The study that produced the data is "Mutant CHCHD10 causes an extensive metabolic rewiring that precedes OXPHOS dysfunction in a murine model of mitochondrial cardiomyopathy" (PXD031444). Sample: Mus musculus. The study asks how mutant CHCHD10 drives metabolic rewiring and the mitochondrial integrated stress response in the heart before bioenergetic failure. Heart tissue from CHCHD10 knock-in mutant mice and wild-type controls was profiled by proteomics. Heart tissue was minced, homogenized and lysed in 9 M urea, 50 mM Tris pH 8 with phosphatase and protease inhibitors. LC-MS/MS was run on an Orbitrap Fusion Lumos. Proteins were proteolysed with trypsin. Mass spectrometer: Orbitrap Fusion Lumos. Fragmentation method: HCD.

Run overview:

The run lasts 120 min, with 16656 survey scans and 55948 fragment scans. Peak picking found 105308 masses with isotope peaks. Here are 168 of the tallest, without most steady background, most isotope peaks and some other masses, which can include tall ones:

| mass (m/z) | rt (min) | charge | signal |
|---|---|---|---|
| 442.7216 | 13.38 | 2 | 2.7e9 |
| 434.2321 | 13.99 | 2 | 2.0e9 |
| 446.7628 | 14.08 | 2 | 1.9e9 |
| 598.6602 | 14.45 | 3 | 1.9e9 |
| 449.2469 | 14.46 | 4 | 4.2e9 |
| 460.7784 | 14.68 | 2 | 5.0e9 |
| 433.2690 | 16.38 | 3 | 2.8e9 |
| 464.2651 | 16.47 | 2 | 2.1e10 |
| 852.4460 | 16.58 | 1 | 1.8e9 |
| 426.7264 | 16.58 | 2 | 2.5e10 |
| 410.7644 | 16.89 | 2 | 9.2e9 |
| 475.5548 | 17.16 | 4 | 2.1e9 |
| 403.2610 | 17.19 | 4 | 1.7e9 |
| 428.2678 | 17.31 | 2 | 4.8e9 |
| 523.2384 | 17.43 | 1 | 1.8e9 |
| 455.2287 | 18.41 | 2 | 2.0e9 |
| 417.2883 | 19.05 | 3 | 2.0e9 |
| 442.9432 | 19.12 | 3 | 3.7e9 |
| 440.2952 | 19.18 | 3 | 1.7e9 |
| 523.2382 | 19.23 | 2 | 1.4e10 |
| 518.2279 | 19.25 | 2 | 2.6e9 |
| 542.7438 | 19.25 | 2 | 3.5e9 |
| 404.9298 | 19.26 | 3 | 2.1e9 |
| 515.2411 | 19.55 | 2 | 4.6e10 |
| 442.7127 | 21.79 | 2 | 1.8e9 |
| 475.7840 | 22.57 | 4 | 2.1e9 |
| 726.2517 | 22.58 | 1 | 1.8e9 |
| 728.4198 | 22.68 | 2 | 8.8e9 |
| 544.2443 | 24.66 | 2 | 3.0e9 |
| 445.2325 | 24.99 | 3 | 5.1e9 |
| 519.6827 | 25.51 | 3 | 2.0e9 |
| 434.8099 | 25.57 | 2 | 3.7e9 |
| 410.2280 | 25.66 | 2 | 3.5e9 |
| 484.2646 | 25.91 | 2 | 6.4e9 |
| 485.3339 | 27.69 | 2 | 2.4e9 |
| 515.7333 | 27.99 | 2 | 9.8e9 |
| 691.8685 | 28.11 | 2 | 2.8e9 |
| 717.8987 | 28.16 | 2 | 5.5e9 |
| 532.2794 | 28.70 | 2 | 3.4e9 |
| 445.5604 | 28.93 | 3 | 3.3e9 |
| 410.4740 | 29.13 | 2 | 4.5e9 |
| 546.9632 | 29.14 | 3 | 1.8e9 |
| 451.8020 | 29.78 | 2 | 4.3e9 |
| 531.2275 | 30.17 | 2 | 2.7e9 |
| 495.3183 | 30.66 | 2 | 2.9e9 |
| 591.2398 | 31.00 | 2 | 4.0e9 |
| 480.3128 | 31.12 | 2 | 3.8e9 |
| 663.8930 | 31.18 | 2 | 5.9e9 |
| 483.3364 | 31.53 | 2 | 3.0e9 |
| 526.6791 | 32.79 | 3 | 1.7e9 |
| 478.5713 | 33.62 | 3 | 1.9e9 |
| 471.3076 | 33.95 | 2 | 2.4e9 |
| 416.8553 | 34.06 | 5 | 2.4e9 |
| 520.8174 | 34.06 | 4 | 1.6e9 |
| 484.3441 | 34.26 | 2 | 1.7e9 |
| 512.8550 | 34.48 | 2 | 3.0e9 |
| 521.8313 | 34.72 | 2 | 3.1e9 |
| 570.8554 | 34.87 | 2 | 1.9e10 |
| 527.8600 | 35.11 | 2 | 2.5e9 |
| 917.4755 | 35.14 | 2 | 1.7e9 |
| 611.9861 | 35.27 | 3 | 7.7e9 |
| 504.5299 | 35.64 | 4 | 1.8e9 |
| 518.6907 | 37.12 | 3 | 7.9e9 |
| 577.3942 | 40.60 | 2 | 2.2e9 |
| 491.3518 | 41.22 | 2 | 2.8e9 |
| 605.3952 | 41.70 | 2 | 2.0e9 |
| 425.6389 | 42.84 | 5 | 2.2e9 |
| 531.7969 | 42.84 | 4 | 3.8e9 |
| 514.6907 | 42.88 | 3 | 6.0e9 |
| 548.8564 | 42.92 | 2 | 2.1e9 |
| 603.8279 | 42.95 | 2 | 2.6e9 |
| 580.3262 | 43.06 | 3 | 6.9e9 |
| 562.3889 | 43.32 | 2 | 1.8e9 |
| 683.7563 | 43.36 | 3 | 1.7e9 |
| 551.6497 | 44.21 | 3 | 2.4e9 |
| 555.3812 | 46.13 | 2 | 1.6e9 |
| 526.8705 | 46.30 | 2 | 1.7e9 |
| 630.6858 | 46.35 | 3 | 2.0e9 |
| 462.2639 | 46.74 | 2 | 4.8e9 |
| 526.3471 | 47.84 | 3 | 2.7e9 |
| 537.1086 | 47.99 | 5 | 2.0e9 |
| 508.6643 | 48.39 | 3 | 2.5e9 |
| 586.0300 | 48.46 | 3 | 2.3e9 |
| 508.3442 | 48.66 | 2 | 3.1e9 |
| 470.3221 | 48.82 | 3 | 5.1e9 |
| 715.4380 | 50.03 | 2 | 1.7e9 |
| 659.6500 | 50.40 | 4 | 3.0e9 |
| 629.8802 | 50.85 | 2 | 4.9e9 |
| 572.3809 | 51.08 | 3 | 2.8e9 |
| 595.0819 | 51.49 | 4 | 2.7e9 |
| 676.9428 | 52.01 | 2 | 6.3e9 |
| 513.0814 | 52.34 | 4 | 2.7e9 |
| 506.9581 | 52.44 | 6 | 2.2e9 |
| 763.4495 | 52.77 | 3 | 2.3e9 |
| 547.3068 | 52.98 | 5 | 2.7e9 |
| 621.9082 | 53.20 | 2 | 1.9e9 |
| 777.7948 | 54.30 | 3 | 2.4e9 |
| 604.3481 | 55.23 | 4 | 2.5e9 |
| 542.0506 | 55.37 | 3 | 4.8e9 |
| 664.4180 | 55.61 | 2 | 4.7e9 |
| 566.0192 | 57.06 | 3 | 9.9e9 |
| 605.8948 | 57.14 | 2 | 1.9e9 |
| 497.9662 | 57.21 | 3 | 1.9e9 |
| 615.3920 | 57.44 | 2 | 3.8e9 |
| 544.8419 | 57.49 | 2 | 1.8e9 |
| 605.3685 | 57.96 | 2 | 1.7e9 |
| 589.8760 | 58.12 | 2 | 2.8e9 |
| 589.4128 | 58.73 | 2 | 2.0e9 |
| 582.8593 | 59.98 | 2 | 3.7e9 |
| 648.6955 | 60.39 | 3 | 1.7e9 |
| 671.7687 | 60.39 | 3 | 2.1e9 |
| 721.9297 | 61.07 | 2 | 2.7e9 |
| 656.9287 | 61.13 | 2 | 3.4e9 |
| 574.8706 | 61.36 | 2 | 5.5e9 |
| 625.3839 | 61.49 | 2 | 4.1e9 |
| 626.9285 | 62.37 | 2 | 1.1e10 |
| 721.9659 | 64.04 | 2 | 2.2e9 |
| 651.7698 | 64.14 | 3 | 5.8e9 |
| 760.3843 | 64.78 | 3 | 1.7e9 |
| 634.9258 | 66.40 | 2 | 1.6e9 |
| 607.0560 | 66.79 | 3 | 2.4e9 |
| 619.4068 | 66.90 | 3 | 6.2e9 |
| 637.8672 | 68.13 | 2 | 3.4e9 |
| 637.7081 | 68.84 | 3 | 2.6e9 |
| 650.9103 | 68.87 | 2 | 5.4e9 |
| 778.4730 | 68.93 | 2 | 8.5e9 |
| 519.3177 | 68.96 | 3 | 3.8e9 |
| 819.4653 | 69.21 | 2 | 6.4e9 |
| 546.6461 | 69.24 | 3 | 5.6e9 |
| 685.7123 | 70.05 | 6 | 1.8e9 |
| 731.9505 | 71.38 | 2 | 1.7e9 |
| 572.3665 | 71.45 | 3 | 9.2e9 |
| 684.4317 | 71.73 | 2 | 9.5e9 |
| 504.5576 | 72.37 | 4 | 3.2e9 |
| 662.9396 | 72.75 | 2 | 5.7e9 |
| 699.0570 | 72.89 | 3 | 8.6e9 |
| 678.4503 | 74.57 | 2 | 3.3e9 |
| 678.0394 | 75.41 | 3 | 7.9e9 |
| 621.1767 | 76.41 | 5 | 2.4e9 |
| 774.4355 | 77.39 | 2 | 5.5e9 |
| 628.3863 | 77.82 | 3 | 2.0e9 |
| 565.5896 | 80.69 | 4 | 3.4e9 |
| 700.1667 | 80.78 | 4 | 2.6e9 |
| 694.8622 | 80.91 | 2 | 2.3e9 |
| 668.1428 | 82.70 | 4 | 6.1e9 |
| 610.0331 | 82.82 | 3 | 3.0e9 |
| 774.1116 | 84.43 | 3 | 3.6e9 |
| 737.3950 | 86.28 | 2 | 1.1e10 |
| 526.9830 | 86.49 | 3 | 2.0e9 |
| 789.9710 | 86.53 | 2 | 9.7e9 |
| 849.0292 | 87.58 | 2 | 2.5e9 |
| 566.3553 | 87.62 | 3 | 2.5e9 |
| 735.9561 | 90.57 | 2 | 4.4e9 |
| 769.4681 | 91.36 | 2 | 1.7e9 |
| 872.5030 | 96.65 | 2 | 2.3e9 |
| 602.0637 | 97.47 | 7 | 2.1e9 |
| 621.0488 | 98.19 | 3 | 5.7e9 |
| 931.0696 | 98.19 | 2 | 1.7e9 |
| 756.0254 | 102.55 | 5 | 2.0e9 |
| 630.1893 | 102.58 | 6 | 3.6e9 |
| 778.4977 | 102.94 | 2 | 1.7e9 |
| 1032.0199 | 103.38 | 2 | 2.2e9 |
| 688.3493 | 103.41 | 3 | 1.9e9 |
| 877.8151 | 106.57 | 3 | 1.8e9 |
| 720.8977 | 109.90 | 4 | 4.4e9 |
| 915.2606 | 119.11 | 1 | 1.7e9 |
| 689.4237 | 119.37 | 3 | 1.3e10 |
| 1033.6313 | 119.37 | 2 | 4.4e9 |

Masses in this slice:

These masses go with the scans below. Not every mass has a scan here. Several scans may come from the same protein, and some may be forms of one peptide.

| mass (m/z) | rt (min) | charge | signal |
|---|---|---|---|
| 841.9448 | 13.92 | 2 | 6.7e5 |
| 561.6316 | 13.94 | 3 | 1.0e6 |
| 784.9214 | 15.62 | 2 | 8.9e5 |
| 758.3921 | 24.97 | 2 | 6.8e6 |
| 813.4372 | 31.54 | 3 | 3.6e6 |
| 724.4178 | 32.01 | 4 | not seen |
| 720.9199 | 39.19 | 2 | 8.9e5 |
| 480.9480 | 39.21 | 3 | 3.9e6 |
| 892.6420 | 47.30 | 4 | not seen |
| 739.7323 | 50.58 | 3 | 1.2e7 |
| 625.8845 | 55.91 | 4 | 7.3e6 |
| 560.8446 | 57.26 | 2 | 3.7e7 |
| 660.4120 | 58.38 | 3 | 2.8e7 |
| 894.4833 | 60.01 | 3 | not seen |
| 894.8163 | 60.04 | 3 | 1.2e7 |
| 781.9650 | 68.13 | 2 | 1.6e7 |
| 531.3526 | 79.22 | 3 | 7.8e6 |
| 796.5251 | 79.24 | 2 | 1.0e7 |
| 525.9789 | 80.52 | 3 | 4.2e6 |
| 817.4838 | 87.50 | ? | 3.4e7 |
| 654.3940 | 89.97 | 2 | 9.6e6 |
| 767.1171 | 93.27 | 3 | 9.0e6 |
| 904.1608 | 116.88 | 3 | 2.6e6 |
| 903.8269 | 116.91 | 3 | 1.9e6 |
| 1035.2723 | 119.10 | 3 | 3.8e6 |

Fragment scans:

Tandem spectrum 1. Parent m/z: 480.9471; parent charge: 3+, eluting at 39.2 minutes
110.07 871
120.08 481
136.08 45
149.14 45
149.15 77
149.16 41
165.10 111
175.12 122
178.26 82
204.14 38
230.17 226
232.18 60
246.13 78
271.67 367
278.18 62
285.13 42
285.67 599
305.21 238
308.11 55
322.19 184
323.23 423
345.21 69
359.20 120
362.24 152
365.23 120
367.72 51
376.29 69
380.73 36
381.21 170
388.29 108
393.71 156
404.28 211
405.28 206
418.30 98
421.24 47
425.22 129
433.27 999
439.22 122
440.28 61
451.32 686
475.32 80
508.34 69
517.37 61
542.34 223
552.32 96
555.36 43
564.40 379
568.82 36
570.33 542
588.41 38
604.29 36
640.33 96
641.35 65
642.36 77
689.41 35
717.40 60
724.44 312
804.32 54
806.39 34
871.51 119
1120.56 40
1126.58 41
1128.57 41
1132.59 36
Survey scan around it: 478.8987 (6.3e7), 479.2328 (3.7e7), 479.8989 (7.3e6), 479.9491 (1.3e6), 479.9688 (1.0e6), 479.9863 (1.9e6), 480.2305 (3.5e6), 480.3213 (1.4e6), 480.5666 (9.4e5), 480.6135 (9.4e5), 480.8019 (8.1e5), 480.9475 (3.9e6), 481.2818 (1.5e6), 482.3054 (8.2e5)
Candidate peptides:
1. (+304.21)-GAHFC(+57.02)LK(+304.21): 99%
Protein: Dysferlin (Dysf, Q9ESD7)
Ion assignments: imm. H 110.07, imm. F 120.08, internal HF 285.13, b_3++ 285.67, tag ion 305.21, internal FC(+57.02) 308.11, b_4++ 359.20, b_1 362.24, a_2 405.28, b_2 433.27, b_5++ 439.22, y_1 451.32, a_3 542.34, b_3-H2O 552.32, y_2 564.40, b_3 570.33, a_4 689.41, b_4 717.40, y_3 724.44, y_4 871.51

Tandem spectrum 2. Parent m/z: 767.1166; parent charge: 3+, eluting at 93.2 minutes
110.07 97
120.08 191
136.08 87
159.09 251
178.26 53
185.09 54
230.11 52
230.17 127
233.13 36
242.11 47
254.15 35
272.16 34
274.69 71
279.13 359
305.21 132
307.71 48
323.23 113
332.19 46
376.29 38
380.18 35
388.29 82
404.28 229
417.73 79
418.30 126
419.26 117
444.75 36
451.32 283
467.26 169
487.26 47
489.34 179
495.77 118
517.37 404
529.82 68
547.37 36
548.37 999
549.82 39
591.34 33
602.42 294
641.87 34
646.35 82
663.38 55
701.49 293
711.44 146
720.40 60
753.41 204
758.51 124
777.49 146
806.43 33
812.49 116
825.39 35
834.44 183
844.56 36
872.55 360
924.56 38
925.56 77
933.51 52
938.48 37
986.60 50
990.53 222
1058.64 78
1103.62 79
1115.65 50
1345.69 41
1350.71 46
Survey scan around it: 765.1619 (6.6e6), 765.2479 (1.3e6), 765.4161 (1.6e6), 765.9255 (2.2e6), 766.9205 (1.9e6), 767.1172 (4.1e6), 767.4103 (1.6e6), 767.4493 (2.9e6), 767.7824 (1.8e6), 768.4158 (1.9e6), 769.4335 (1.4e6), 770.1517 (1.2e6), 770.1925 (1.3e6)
Candidate peptides:
1. (+304.21)-LALVGNWGTTGLTYPK(+304.21): 99%
Protein: Dysferlin (Dysf, Q9ESD7)
Ion assignments: imm. Y 136.08, imm. W 159.09, internal TGL-H2O 254.15, internal TGL 272.16, y_2++ 274.69, tag ion 305.21, b_1 418.30, y_1 451.32, b_2 489.34, y_2 548.37, b_3 602.42, b_4 701.49, y_3 711.44, b_5 758.51, y_4 812.49, a_6 844.56, b_6 872.55, b_7 1058.64, b_8 1115.65

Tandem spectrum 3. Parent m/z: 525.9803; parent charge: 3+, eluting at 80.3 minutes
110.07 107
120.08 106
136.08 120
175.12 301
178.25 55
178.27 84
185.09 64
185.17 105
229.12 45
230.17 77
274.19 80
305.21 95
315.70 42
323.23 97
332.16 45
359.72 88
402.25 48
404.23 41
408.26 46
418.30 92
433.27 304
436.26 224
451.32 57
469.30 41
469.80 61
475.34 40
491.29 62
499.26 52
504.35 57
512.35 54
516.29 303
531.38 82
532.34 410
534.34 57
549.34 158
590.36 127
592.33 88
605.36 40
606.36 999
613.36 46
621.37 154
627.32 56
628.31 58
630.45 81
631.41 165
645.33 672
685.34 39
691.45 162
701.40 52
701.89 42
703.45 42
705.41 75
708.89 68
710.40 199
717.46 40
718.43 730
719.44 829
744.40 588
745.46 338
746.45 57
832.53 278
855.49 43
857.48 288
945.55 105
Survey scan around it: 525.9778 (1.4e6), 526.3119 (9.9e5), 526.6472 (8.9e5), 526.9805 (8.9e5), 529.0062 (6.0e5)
Candidate peptides:
1. (+304.21)-MLGILVENQVR: 99%
Protein: D-glutamate cyclase, mitochondrial (Dglucy, Q8BH86)
Ion assignments: y_1 175.12, internal VE 229.12, y_2 274.19, tag ion 305.21, y_3 402.25, a_1 408.26, b_1 436.26, y_4-NH3 499.26, y_4 516.29, b_2 549.34, b_3 606.36, y_5-H2O 627.32, y_5-NH3 628.31, y_5 645.33, a_4 691.45, b_4 719.44, y_6 744.40, b_5 832.53, y_7 857.48
Likely interfering peptide: (+304.21)-QVVNIPSFIVR, charge 3, m/z 525.99; its peaks: b_2 532.34, y_4 534.34, y_5 621.37, b_3 631.41, y_6 718.43, y_8 945.55

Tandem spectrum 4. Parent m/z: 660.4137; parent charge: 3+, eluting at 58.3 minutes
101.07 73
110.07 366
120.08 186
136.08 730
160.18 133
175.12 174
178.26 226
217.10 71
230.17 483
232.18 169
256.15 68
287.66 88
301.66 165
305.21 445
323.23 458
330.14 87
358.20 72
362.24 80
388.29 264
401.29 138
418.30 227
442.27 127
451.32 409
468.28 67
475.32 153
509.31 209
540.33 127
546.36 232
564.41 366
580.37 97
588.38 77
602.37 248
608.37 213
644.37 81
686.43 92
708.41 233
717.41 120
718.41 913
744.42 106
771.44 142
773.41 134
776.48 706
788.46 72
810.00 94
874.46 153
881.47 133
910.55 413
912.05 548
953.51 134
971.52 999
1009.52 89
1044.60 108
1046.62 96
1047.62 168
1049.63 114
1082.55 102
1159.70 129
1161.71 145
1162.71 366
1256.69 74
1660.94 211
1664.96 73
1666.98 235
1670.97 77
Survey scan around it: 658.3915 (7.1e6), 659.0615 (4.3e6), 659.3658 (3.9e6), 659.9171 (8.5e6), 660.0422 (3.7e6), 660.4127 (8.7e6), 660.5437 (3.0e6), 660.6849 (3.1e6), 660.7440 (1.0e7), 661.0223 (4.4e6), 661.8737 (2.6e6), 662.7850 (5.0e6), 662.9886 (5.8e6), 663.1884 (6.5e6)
Candidate peptides:
1. (+304.21)-GFVYK(+304.21)PDLK(+304.21): 99%
Protein: Fibrillin-1 (Fbn1, Q61554)
Ion assignments: imm. F 120.08, imm. Y 136.08, tag ion 305.21, b_1 362.24, y_1 451.32, b_2 509.31, y_2 564.41, b_5++ 602.37, b_3 608.37, y_6++ 686.43, b_7++ 708.41, b_4 771.44, y_4 776.48

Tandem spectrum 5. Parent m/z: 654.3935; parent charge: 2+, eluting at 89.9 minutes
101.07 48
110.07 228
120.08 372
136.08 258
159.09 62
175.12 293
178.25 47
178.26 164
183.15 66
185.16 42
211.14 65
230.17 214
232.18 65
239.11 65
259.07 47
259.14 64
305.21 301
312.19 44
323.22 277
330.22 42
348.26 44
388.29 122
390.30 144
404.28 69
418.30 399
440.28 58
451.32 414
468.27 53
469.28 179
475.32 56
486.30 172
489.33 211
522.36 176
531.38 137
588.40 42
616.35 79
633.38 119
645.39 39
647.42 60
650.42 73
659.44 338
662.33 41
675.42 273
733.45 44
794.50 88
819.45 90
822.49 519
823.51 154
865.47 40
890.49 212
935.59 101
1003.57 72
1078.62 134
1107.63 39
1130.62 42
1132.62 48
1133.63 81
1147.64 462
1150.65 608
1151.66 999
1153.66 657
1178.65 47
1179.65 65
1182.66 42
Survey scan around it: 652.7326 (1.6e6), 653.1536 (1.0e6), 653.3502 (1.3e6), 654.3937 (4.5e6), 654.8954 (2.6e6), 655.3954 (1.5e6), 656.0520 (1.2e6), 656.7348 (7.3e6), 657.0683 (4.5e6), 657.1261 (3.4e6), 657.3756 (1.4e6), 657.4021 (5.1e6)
Candidate peptides:
1. (+304.21)-LAWFPLTR: 99%
Protein: Dysferlin (Dysf, Q9ESD7)
Ion assignments: imm. F 120.08, imm. W 159.09, y_1 175.12, y_2-NH3 259.14, tag ion 305.21, internal PLT 312.19, a_1 390.30, b_1 418.30, y_4-NH3 469.28, y_4 486.30, b_2 489.33, y_5-NH3 616.35, parent-H2O++ 645.39, a_3 647.42, b_3 675.42, y_6 819.45, y_7 890.49

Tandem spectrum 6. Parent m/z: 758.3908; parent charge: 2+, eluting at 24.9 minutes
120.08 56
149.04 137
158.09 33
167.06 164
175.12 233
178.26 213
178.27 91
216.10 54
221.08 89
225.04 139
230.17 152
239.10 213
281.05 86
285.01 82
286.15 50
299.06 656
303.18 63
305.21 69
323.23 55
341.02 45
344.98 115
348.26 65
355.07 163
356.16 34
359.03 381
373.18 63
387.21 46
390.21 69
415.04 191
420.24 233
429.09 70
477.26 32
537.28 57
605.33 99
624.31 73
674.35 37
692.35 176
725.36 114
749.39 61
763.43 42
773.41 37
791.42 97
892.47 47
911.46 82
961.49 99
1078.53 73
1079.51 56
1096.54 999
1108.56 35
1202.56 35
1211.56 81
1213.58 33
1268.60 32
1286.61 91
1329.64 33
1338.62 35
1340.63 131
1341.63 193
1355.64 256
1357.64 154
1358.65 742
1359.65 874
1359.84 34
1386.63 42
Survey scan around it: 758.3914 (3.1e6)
Candidate peptides:
1. (+304.21)-DGQSVTSFSQR: 99%
Protein: Chondroitin sulfate proteoglycan 4 (Cspg4, Q8VHY0)
Ion assignments: imm. F 120.08, y_1-NH3 158.09, y_1 175.12, y_2-NH3 286.15, y_2 303.18, tag ion 305.21, y_3-NH3 373.18, y_3 390.21, b_1 420.24, b_2 477.26, y_4 537.28, b_3 605.33, y_5 624.31, b_4-H2O 674.35, b_4 692.35, y_6 725.36, parent-H2O++ 749.39, a_5 763.43, b_5-H2O 773.41, b_5 791.42, b_6 892.47, y_8 911.46, b_7-H2O 961.49, y_10-H2O 1078.53, y_10-NH3 1079.51, y_10 1096.54, b_8-H2O 1108.56

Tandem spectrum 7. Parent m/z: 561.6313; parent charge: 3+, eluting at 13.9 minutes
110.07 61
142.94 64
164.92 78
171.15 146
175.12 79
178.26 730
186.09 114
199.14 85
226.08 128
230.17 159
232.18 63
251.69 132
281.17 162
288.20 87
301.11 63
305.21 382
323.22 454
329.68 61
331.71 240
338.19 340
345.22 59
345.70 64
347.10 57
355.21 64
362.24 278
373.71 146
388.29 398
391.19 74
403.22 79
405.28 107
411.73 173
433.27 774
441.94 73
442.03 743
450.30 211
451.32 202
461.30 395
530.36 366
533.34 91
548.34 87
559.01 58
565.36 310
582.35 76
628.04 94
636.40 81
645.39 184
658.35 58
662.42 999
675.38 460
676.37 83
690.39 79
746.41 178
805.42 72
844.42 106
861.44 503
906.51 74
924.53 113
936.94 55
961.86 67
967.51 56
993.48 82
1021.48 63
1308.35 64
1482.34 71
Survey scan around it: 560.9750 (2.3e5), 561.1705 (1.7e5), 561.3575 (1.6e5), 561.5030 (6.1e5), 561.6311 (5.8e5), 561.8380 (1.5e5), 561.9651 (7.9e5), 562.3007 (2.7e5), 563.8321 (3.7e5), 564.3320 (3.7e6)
Candidate peptides:
1. (+304.21)-GAQNADC(+57.02)PK(+304.21)N: 99%
Protein: Isoaspartyl peptidase/L-asparaginase (Asrgl1, Q8C0M9)
Ion assignments: internal NAD 301.11, tag ion 305.21, y_3++ 331.71, internal ADC(+57.02) 347.10, b_1 362.24, y_4-NH3++ 403.22, a_2 405.28, y_4++ 411.73, b_2 433.27, a_3 533.34, y_2-NH3 548.34, y_2 565.36, y_3-NH3 645.39, b_4-NH3 658.35, y_3 662.42, b_4 675.38, internal C(+57.02)PK(+304.21) 690.39, b_5 746.41, y_4-NH3 805.42, b_6-NH3 844.42, b_6 861.44, a_7 993.48, b_7 1021.48

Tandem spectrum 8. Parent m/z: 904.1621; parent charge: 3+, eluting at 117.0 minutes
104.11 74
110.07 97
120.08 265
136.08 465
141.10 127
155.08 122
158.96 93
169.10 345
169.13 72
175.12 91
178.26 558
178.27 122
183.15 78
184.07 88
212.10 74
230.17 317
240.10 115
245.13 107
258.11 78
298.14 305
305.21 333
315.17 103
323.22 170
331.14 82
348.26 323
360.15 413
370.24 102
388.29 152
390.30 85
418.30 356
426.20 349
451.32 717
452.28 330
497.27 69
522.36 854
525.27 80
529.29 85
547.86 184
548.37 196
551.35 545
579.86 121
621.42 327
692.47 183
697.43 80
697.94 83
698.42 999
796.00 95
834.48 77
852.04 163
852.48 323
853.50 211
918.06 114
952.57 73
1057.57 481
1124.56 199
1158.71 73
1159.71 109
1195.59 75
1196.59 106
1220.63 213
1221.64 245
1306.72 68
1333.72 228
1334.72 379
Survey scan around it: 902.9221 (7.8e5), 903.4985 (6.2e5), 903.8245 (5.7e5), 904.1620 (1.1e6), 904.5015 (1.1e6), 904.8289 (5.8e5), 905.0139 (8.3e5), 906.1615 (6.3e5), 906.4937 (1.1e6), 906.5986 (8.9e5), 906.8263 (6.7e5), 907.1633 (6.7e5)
Candidate peptides:
1. (+304.21)-FVFPFDYLPAEQVC(+57.02)AVAK(+304.21) as its M+1 isotope: 99%
Protein: Dysferlin (Dysf, Q9ESD7)
Ion assignments: imm. F 120.08, imm. Y 136.08, internal PA-CO 141.10, internal PA 169.10, internal EQ-H2O 240.10, internal FP 245.13, internal EQ 258.11, internal PAE 298.14, tag ion 305.21, internal VC(+57.02)A 331.14, internal PFD 360.15, internal PAEQ 426.20, y_1 451.32, b_1 452.28, y_2 522.36, internal PAEQV 525.27, b_2 551.35, y_3 621.42, y_4 692.47, b_3 698.42, b_6 1057.57, b_7 1220.63, b_7 iso1 1221.64, b_8 1333.72, b_8 iso1 1334.72

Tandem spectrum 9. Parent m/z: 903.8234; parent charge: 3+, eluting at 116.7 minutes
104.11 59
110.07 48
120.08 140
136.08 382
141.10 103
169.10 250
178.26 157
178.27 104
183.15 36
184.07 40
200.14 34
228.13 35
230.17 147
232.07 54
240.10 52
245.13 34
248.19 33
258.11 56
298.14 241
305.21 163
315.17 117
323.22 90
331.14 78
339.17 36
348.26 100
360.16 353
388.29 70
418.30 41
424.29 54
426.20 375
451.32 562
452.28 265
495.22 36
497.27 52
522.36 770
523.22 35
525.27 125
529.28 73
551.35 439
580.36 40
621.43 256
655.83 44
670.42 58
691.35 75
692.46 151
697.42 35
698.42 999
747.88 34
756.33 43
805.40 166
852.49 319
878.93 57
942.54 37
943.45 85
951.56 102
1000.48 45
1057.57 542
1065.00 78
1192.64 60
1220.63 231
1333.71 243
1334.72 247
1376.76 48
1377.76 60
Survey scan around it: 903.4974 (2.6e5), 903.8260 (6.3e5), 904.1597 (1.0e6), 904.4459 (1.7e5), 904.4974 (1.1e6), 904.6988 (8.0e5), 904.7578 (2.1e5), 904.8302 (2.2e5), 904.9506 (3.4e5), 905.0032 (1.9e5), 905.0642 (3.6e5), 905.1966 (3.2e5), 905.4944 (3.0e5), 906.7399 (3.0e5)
Candidate peptides:
1. (+304.21)-FVFPFDYLPAEQVC(+57.02)AVAK(+304.21): 99%
Protein: Dysferlin (Dysf, Q9ESD7)
Ion assignments: imm. F 120.08, imm. Y 136.08, internal PA-CO 141.10, internal PA 169.10, internal QV-CO 200.14, internal QV 228.13, internal C(+57.02)A 232.07, internal EQ-H2O 240.10, internal FP 245.13, internal EQ 258.11, internal PAE 298.14, tag ion 305.21, internal VC(+57.02)A 331.14, internal PFD 360.16, a_1 424.29, internal PAEQ 426.20, y_1 451.32, b_1 452.28, y_2 522.36, internal PFDY 523.22, internal PAEQV 525.27, b_2 551.35, y_3 621.43, a_3 670.42, y_4 692.46, b_3 698.42, y_5 852.49, b_5 942.54, y_6 951.56, b_6 1057.57, a_7 1192.64, b_7 1220.63, b_8 1333.71, b_8 iso1 1334.72, y_10 1376.76, y_10 iso1 1377.76

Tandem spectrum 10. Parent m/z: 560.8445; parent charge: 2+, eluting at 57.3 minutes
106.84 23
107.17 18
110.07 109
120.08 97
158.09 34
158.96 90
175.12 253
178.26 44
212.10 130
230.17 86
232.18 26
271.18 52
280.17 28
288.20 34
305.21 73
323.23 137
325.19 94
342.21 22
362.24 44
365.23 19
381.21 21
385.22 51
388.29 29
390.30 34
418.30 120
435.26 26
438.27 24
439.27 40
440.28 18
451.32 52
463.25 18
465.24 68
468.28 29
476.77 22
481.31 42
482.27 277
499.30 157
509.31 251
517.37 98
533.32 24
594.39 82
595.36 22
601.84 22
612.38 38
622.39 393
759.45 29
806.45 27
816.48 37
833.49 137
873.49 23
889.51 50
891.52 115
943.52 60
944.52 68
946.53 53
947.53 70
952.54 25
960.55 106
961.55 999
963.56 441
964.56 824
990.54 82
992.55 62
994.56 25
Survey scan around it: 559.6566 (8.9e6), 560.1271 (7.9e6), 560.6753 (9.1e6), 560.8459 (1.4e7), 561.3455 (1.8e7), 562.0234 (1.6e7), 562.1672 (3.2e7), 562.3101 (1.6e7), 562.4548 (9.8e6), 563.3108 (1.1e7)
Candidate peptides:
1. (+304.21)-GFIPNIR: 99%
Protein: Fibrillin-1 (Fbn1, Q61554) (or a close relative)
Ion assignments: imm. F 120.08, y_1-NH3 158.09, y_1 175.12, y_2-NH3 271.18, y_2 288.20, tag ion 305.21, internal IPN 325.19, b_1 362.24, y_3-NH3 385.22, internal IPNI 438.27, a_2 481.31, y_4-NH3 482.27, y_4 499.30, b_2 509.31, a_3 594.39, y_5-NH3 595.36, y_5 612.38, b_3 622.39, y_6 759.45, b_5 833.49

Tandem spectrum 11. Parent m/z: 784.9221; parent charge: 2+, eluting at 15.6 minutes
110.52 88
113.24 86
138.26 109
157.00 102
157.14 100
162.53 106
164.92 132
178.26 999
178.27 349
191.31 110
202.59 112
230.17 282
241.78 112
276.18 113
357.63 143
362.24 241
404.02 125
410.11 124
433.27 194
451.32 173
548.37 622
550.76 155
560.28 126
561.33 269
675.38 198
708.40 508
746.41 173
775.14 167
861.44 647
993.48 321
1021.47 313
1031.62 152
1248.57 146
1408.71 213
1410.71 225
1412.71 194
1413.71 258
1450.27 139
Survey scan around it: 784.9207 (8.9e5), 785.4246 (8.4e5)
Compared with scan 7, the neutral mass is about 114.04 Da lighter. The peaks in common include scan 7's b_1, b_2, b_4, b_5, b_6 and b_7. Shifted by that mass: scan 7's y_2 to 451.32 (y_1 here), y_3 to 548.37 (y_2 here).
Candidate peptides:
1. (+304.21)-GAQNADC(+57.02)PK(+304.21): 99%
Protein: Isoaspartyl peptidase/L-asparaginase (Asrgl1, Q8C0M9)
Ion assignments: b_1 362.24, b_2 433.27, y_1 451.32, y_2 548.37, y_7-NH3++ 560.28, b_3 561.33, b_4 675.38, y_3 708.40, b_5 746.41, b_6 861.44, a_7 993.48, b_7 1021.47

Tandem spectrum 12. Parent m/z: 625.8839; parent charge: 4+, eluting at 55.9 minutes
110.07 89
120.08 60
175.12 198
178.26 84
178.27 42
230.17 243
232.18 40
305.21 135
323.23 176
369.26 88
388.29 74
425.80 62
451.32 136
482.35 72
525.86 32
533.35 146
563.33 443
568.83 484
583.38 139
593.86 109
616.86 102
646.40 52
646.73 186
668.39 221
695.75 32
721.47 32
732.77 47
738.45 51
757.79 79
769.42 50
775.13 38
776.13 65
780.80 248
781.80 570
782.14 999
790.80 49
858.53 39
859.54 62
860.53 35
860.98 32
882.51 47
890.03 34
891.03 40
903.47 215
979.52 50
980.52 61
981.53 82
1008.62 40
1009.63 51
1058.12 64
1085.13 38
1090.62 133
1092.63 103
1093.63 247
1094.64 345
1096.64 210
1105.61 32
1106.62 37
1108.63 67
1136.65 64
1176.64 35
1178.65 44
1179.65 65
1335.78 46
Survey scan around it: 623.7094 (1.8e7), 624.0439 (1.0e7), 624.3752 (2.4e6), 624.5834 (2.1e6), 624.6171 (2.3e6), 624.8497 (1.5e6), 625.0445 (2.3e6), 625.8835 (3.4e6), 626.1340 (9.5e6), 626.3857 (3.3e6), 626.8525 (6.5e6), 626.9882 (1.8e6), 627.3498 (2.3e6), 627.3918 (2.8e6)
Candidate peptides:
1. (+304.21)-K(+304.21)LLSDK(+304.21)PQDFQIR: 99%
Protein: Dysferlin (Dysf, Q9ESD7)
Ion assignments: imm. F 120.08, y_1 175.12, tag ion 305.21, b_1++ 369.26, b_2++ 425.80, b_3++ 482.35, b_4++ 525.86, b_6+++ 533.35, y_4 563.33, b_5++ 583.38, b_9+++ 646.73, y_8++ 668.39, b_10+++ 695.75, b_11+++ 738.45, y_10++ 769.42, b_12+++ 776.13, y_12++ 882.51, y_7 903.47, y_8 1335.78

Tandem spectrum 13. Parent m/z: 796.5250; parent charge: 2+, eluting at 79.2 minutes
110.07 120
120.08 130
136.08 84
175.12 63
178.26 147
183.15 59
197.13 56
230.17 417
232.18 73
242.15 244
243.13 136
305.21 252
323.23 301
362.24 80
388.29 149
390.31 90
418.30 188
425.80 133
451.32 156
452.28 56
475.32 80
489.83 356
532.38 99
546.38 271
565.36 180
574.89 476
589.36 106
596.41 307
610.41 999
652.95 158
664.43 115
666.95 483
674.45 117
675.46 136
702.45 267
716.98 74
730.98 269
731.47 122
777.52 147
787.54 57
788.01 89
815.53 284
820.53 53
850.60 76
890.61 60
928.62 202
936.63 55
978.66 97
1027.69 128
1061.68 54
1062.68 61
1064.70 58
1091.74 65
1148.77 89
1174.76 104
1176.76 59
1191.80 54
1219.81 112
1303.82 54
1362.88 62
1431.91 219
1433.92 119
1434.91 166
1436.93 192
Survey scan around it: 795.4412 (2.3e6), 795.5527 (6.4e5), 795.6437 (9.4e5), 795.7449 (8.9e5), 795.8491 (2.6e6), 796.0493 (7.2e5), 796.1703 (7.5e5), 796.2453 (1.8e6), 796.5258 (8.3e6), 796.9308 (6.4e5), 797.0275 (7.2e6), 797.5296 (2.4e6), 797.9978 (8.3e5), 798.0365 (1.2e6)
Candidate peptides:
1. (+304.21)-GLGGLILVNK(+304.21): 99%
Protein: Isoaspartyl peptidase/L-asparaginase (Asrgl1, Q8C0M9)
Ion assignments: tag ion 305.21, b_1 362.24, y_1 451.32, b_2 475.32, y_2 565.36, b_4 589.36, y_3 664.43, a_5 674.45, b_5 702.45, y_4 777.52, a_6 787.54, parent-NH3++ 788.01, b_6 815.53, y_5 890.61, b_7 928.62, b_8 1027.69

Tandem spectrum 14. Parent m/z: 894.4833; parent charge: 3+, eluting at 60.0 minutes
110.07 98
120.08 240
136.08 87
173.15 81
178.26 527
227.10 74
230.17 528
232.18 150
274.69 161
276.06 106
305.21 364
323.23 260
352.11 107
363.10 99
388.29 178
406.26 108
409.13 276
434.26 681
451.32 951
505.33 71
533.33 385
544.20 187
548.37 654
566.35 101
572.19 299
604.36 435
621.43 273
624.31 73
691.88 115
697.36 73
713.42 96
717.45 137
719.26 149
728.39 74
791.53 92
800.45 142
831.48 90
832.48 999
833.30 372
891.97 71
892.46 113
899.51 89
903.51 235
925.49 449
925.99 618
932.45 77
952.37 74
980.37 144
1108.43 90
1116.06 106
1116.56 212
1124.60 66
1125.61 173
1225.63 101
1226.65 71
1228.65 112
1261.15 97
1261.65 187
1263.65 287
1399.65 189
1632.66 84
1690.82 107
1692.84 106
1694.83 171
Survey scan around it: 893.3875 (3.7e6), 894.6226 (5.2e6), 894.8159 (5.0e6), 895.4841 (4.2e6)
Candidate peptides:
1. (+304.21)-EVALDAPSPDRTPEVSFDK(+304.21): 99%
Protein: Complex I intermediate-associated protein 30, mitochondrial (Ndufaf1, Q9CWX2)
Ion assignments: imm. F 120.08, internal PE 227.10, tag ion 305.21, a_1 406.26, b_1 434.26, y_1 451.32, a_2 505.33, b_2 533.33, y_2 566.35, b_3 604.36, y_9++ 691.88, y_3 713.42, b_4 717.45, b_11++ 728.39, y_4 800.45, b_5 832.48, b_14++ 891.97, b_14++ iso1 892.46, y_5 899.51, b_6 903.51, y_14++ 925.49, y_14++ iso1 925.99, b_18++ 1116.06, b_18++ iso1 1116.56, y_18++ 1124.60, y_7 1125.61, y_8 1226.65

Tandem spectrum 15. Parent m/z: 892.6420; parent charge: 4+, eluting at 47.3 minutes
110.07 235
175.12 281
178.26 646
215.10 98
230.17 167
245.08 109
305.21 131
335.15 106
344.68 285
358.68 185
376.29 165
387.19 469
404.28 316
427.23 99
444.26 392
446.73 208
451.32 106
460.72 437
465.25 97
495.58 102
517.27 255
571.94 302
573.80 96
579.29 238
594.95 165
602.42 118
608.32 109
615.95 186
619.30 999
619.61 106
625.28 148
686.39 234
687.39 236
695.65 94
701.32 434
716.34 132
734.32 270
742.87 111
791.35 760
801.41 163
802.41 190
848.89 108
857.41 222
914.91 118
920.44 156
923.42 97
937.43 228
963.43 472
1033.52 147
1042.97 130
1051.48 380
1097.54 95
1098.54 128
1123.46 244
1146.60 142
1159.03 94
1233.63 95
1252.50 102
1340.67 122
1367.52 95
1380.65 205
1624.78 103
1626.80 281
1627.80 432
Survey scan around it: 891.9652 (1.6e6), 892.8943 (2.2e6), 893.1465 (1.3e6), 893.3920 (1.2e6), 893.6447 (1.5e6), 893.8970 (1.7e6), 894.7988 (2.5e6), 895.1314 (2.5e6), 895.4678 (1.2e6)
Candidate peptides:
1. (+304.21)-C(+57.02)NHGFILSHNNDC(+57.02)IDVDEC(+57.02)ATGN(+0.98)GNLC(+57.02)R: 99%
Protein: Fibrillin-1 (Fbn1, Q61554)
Ion assignments: imm. H 110.07, y_1 175.12, internal DV 215.10, internal DE 245.08, tag ion 305.21, y_2 335.15, b_3++ 358.68, b_4++ 387.19, b_5++ 460.72, b_1 465.25, b_10+++ 495.58, b_6++ 517.27, b_12+++ 571.94, b_7++ 573.80, b_2 579.29, b_8-H2O++ 608.32, y_5 619.30, b_13+++ 625.28, b_15+++ 701.32, b_3 716.34, y_6 734.32, b_10++ 742.87, y_7 791.35, b_12-NH3++ 848.89, b_12++ 857.41, b_5 920.44, b_13++ 937.43, y_9 963.43, b_6 1033.52, b_15-NH3++ 1042.97, b_15++ 1051.48, y_10 1123.46, b_7 1146.60, b_8 1233.63, y_11 1252.50, y_12 1367.52

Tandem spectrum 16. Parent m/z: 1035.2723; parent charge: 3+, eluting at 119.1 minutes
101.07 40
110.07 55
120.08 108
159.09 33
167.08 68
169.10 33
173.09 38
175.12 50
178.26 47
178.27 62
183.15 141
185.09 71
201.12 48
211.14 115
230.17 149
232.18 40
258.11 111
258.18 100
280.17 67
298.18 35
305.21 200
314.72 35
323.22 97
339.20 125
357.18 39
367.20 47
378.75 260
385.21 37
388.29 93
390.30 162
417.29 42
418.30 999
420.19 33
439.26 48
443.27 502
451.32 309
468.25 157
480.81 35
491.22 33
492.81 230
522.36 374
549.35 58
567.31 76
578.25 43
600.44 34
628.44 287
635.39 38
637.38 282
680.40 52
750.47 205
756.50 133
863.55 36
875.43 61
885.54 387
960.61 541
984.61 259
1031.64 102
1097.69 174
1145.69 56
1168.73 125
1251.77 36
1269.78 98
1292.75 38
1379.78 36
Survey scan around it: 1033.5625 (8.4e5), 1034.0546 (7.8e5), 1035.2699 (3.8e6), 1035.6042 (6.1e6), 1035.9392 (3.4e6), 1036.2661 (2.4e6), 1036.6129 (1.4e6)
Candidate peptides:
1. (+304.21)-IPLQEVLATPSLSASFNAPLLDAK(+304.21): 99%
Protein: Dysferlin (Dysf, Q9ESD7)
Ion assignments: imm. Q 101.07, imm. F 120.08, internal PS-H2O 167.08, internal AP 169.10, internal AT 173.09, internal PL-CO 183.15, internal PS 185.09, internal SL 201.12, internal PL 211.14, internal QE 258.11, internal PSL-H2O 280.17, internal PSL 298.18, tag ion 305.21, internal PLQ 339.20, internal QEV 357.18, internal PSLS 385.21, a_1 390.30, b_1 418.30, internal ASFN 420.19, internal PLLD 439.26, y_1 451.32, internal PLQE 468.25, y_6++ 480.81, y_2 522.36, internal PLQEV 567.31, a_3 600.44, b_3 628.44, y_3 637.38, internal PLQEVL 680.40, y_4 750.47, b_4 756.50, y_5 863.55, b_5 885.54, y_6 960.61, b_6 984.61, y_7 1031.64, b_7 1097.69, y_8 1145.69, b_8 1168.73, b_9-H2O 1251.77, b_9 1269.78, y_9 1292.75, y_10 1379.78

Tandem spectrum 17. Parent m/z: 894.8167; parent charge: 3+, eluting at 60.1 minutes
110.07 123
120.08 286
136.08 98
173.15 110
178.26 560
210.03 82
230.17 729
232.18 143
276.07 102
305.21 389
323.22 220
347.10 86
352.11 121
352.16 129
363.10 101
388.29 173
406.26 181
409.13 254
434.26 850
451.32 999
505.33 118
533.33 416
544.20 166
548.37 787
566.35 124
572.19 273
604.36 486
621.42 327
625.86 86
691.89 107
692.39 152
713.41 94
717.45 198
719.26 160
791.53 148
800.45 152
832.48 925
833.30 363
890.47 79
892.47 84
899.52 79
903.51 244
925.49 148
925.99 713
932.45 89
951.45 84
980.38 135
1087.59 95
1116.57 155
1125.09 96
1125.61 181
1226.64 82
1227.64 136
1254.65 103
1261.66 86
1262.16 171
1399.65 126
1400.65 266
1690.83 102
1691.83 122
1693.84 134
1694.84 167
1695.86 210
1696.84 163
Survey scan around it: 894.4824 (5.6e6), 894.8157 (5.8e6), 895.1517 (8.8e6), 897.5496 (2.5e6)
Candidate peptides:
1. (+304.21)-EVALDAPSPDRTPEVSFDK(+304.21) as its M+1 isotope: 90%
Protein: Complex I intermediate-associated protein 30, mitochondrial (Ndufaf1, Q9CWX2)
Ion assignments: imm. F 120.08, tag ion 305.21, a_1 406.26, b_1 434.26, y_1 451.32, a_2 505.33, b_2 533.33, y_2 566.35, b_3 604.36, y_9++ 691.89, y_9++ iso1 692.39, y_3 713.41, b_4 717.45, y_4 800.45, b_5 832.48, y_5 899.52, b_6 903.51, y_14++ 925.49, y_14++ iso1 925.99, b_8 1087.59, y_7 1125.61

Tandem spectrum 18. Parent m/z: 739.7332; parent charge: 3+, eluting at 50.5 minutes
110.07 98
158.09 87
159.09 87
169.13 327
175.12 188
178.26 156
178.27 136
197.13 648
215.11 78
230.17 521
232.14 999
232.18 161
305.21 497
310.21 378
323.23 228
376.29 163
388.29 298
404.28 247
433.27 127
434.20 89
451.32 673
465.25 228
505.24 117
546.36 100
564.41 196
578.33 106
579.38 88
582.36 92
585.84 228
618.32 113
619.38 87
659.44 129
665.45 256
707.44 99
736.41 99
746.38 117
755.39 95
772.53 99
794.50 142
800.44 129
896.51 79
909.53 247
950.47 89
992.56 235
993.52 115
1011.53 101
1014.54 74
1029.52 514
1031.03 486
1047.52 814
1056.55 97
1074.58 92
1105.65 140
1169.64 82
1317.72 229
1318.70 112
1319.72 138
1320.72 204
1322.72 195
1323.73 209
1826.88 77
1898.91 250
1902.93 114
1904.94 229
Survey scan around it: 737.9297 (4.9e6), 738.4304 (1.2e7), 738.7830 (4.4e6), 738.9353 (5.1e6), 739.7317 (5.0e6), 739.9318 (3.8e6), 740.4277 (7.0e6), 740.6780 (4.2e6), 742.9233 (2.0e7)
Candidate peptides:
1. (+304.21)-C(+57.02)IC(+57.02)K(+304.21)PGFQLASDGR: 99%
Protein: Fibrillin-1 (Fbn1, Q61554)
Ion assignments: y_1-NH3 158.09, y_1 175.12, y_2-NH3 215.11, y_2 232.14, tag ion 305.21, y_4 434.20, b_1 465.25, y_5 505.24, b_2 578.33, b_4++ 585.84, y_6 618.32, b_7++ 736.41, y_7 746.38, b_8++ 800.44, y_9 950.47, b_12++ 993.52, y_10-H2O 1029.52, y_10 1047.52

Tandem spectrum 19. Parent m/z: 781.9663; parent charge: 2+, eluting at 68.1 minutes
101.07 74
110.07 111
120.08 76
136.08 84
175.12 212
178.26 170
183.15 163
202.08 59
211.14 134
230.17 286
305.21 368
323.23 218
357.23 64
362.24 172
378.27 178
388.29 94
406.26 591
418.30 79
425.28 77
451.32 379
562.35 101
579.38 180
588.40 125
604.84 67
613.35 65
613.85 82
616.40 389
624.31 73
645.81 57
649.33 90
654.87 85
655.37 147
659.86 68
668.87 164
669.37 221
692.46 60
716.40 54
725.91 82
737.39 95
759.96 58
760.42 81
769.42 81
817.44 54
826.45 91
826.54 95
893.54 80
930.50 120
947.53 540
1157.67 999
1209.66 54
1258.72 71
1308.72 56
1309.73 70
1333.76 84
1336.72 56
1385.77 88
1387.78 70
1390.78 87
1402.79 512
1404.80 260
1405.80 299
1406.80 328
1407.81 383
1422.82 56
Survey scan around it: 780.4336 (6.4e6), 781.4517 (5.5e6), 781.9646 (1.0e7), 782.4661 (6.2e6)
Candidate peptides:
1. (+304.21)-TPIPILTYQGR: 99%
Protein: D-glutamate cyclase, mitochondrial (Dglucy, Q8BH86)
Ion assignments: imm. Q 101.07, imm. Y 136.08, y_1 175.12, tag ion 305.21, a_1 378.27, b_1 406.26, internal PILT 425.28, a_3 588.40, b_3 616.40, y_5 624.31, internal PILTYQ 716.40, y_6 737.39, b_5 826.54, y_8-NH3 930.50, y_8 947.53, y_10 1157.67

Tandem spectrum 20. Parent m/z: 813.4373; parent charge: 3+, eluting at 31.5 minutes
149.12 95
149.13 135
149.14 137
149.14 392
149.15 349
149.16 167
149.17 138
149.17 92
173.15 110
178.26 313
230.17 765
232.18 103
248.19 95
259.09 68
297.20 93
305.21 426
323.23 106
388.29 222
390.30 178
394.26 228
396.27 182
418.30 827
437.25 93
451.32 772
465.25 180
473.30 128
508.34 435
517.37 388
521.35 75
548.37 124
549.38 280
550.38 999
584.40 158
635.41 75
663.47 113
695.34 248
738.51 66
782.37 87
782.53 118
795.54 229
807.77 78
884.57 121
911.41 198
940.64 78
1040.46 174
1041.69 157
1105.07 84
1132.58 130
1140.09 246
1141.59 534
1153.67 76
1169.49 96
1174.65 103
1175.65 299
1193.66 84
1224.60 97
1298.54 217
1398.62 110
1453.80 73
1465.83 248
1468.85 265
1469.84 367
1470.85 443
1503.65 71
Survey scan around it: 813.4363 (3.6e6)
Candidate peptides:
1. (+304.21)-C(+57.02)TESEEEEVTK(+304.21)GK(+304.21): 99%
Protein: Ubiquitin carboxyl-terminal hydrolase 14 (Usp14, Q9JMA1)
Ion assignments: tag ion 305.21, a_1 437.25, y_1 451.32, b_1 465.25, y_2 508.34, y_4++ 521.35, y_6++ 635.41, b_3 695.34, b_4 782.37, parent-NH3+++ 807.77, b_5 911.41, y_3 940.64, b_6 1040.46, y_4 1041.69, b_7 1169.49, b_8 1298.54

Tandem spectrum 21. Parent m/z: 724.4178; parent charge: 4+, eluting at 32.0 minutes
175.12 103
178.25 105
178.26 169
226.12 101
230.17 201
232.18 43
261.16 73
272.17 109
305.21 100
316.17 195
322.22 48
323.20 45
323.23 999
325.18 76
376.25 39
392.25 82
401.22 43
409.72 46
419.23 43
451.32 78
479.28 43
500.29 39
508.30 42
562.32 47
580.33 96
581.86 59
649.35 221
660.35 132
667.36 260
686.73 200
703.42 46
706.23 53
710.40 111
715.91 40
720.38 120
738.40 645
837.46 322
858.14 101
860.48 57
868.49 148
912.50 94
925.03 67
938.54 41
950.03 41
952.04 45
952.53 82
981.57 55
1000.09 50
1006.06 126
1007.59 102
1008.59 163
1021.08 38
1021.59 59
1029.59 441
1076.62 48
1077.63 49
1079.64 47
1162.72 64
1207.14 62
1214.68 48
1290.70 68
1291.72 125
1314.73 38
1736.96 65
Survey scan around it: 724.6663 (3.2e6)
Candidate peptides: unknown

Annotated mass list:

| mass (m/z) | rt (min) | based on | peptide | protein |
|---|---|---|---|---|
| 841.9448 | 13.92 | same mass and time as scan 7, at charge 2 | (+304.21)-GAQNADC(+57.02)PK(+304.21)N | Asrgl1 |
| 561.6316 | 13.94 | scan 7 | (+304.21)-GAQNADC(+57.02)PK(+304.21)N | Asrgl1 |
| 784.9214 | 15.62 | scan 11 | (+304.21)-GAQNADC(+57.02)PK(+304.21) | Asrgl1 |
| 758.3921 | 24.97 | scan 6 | (+304.21)-DGQSVTSFSQR | Cspg4 |
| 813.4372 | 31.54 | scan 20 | (+304.21)-C(+57.02)TESEEEEVTK(+304.21)GK(+304.21) | Usp14 |
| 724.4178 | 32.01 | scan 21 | unlabelled | - |
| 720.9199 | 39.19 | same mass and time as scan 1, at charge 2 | (+304.21)-GAHFC(+57.02)LK(+304.21) | Dysf |
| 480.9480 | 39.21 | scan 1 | (+304.21)-GAHFC(+57.02)LK(+304.21) | Dysf |
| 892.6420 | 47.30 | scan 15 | (+304.21)-C(+57.02)NHGFILSHNNDC(+57.02)IDVDEC(+57.02)ATGN(+0.98)GNLC(+57.02)R | Fbn1 |
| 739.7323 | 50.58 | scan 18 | (+304.21)-C(+57.02)IC(+57.02)K(+304.21)PGFQLASDGR | Fbn1 |
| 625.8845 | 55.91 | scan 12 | (+304.21)-K(+304.21)LLSDK(+304.21)PQDFQIR | Dysf |
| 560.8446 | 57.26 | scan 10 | (+304.21)-GFIPNIR | Fbn1 (or a close relative) |
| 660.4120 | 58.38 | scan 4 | (+304.21)-GFVYK(+304.21)PDLK(+304.21) | Fbn1 |
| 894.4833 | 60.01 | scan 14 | (+304.21)-EVALDAPSPDRTPEVSFDK(+304.21) | Ndufaf1 |
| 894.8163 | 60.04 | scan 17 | (+304.21)-EVALDAPSPDRTPEVSFDK(+304.21) as its M+1 isotope | Ndufaf1 |
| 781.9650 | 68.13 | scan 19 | (+304.21)-TPIPILTYQGR | Dglucy |
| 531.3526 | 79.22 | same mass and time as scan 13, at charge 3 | (+304.21)-GLGGLILVNK(+304.21) | Asrgl1 |
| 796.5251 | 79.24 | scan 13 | (+304.21)-GLGGLILVNK(+304.21) | Asrgl1 |
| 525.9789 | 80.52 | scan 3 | (+304.21)-MLGILVENQVR | Dglucy |
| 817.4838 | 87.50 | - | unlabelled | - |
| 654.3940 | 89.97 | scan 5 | (+304.21)-LAWFPLTR | Dysf |
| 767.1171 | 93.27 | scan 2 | (+304.21)-LALVGNWGTTGLTYPK(+304.21) | Dysf |
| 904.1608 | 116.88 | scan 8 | (+304.21)-FVFPFDYLPAEQVC(+57.02)AVAK(+304.21) as its M+1 isotope | Dysf |
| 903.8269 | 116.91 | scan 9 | (+304.21)-FVFPFDYLPAEQVC(+57.02)AVAK(+304.21) | Dysf |
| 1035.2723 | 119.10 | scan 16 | (+304.21)-IPLQEVLATPSLSASFNAPLLDAK(+304.21) | Dysf |

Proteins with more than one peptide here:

- Scans 1, 2, 5, 8, 9, 12 and 16: 6 peptides of Dysferlin (Dysf, Q9ESD7). These scans cover residues 86-109, 213-225, 380-386, 898-913, 1265-1272 and 1881-1898 of its 2090 residues.
- Scans 3 and 19: 2 peptides of D-glutamate cyclase, mitochondrial (Dglucy, Q8BH86). These scans cover residues 399-409 and 572-582 of its 617 residues.
- Scans 4, 10, 15 and 18: 4 peptides of Fibrillin-1 (Fbn1, Q61554). These scans cover residues 234-240, 598-611, 797-805 and 1918-1945 of its 2873 residues. 1 of the peptides could also come from a close relative.
- Scans 7, 11 and 13: 3 peptides of Isoaspartyl peptidase/L-asparaginase (Asrgl1, Q8C0M9). These scans cover residues 173-182 and 278-287 of its 326 residues.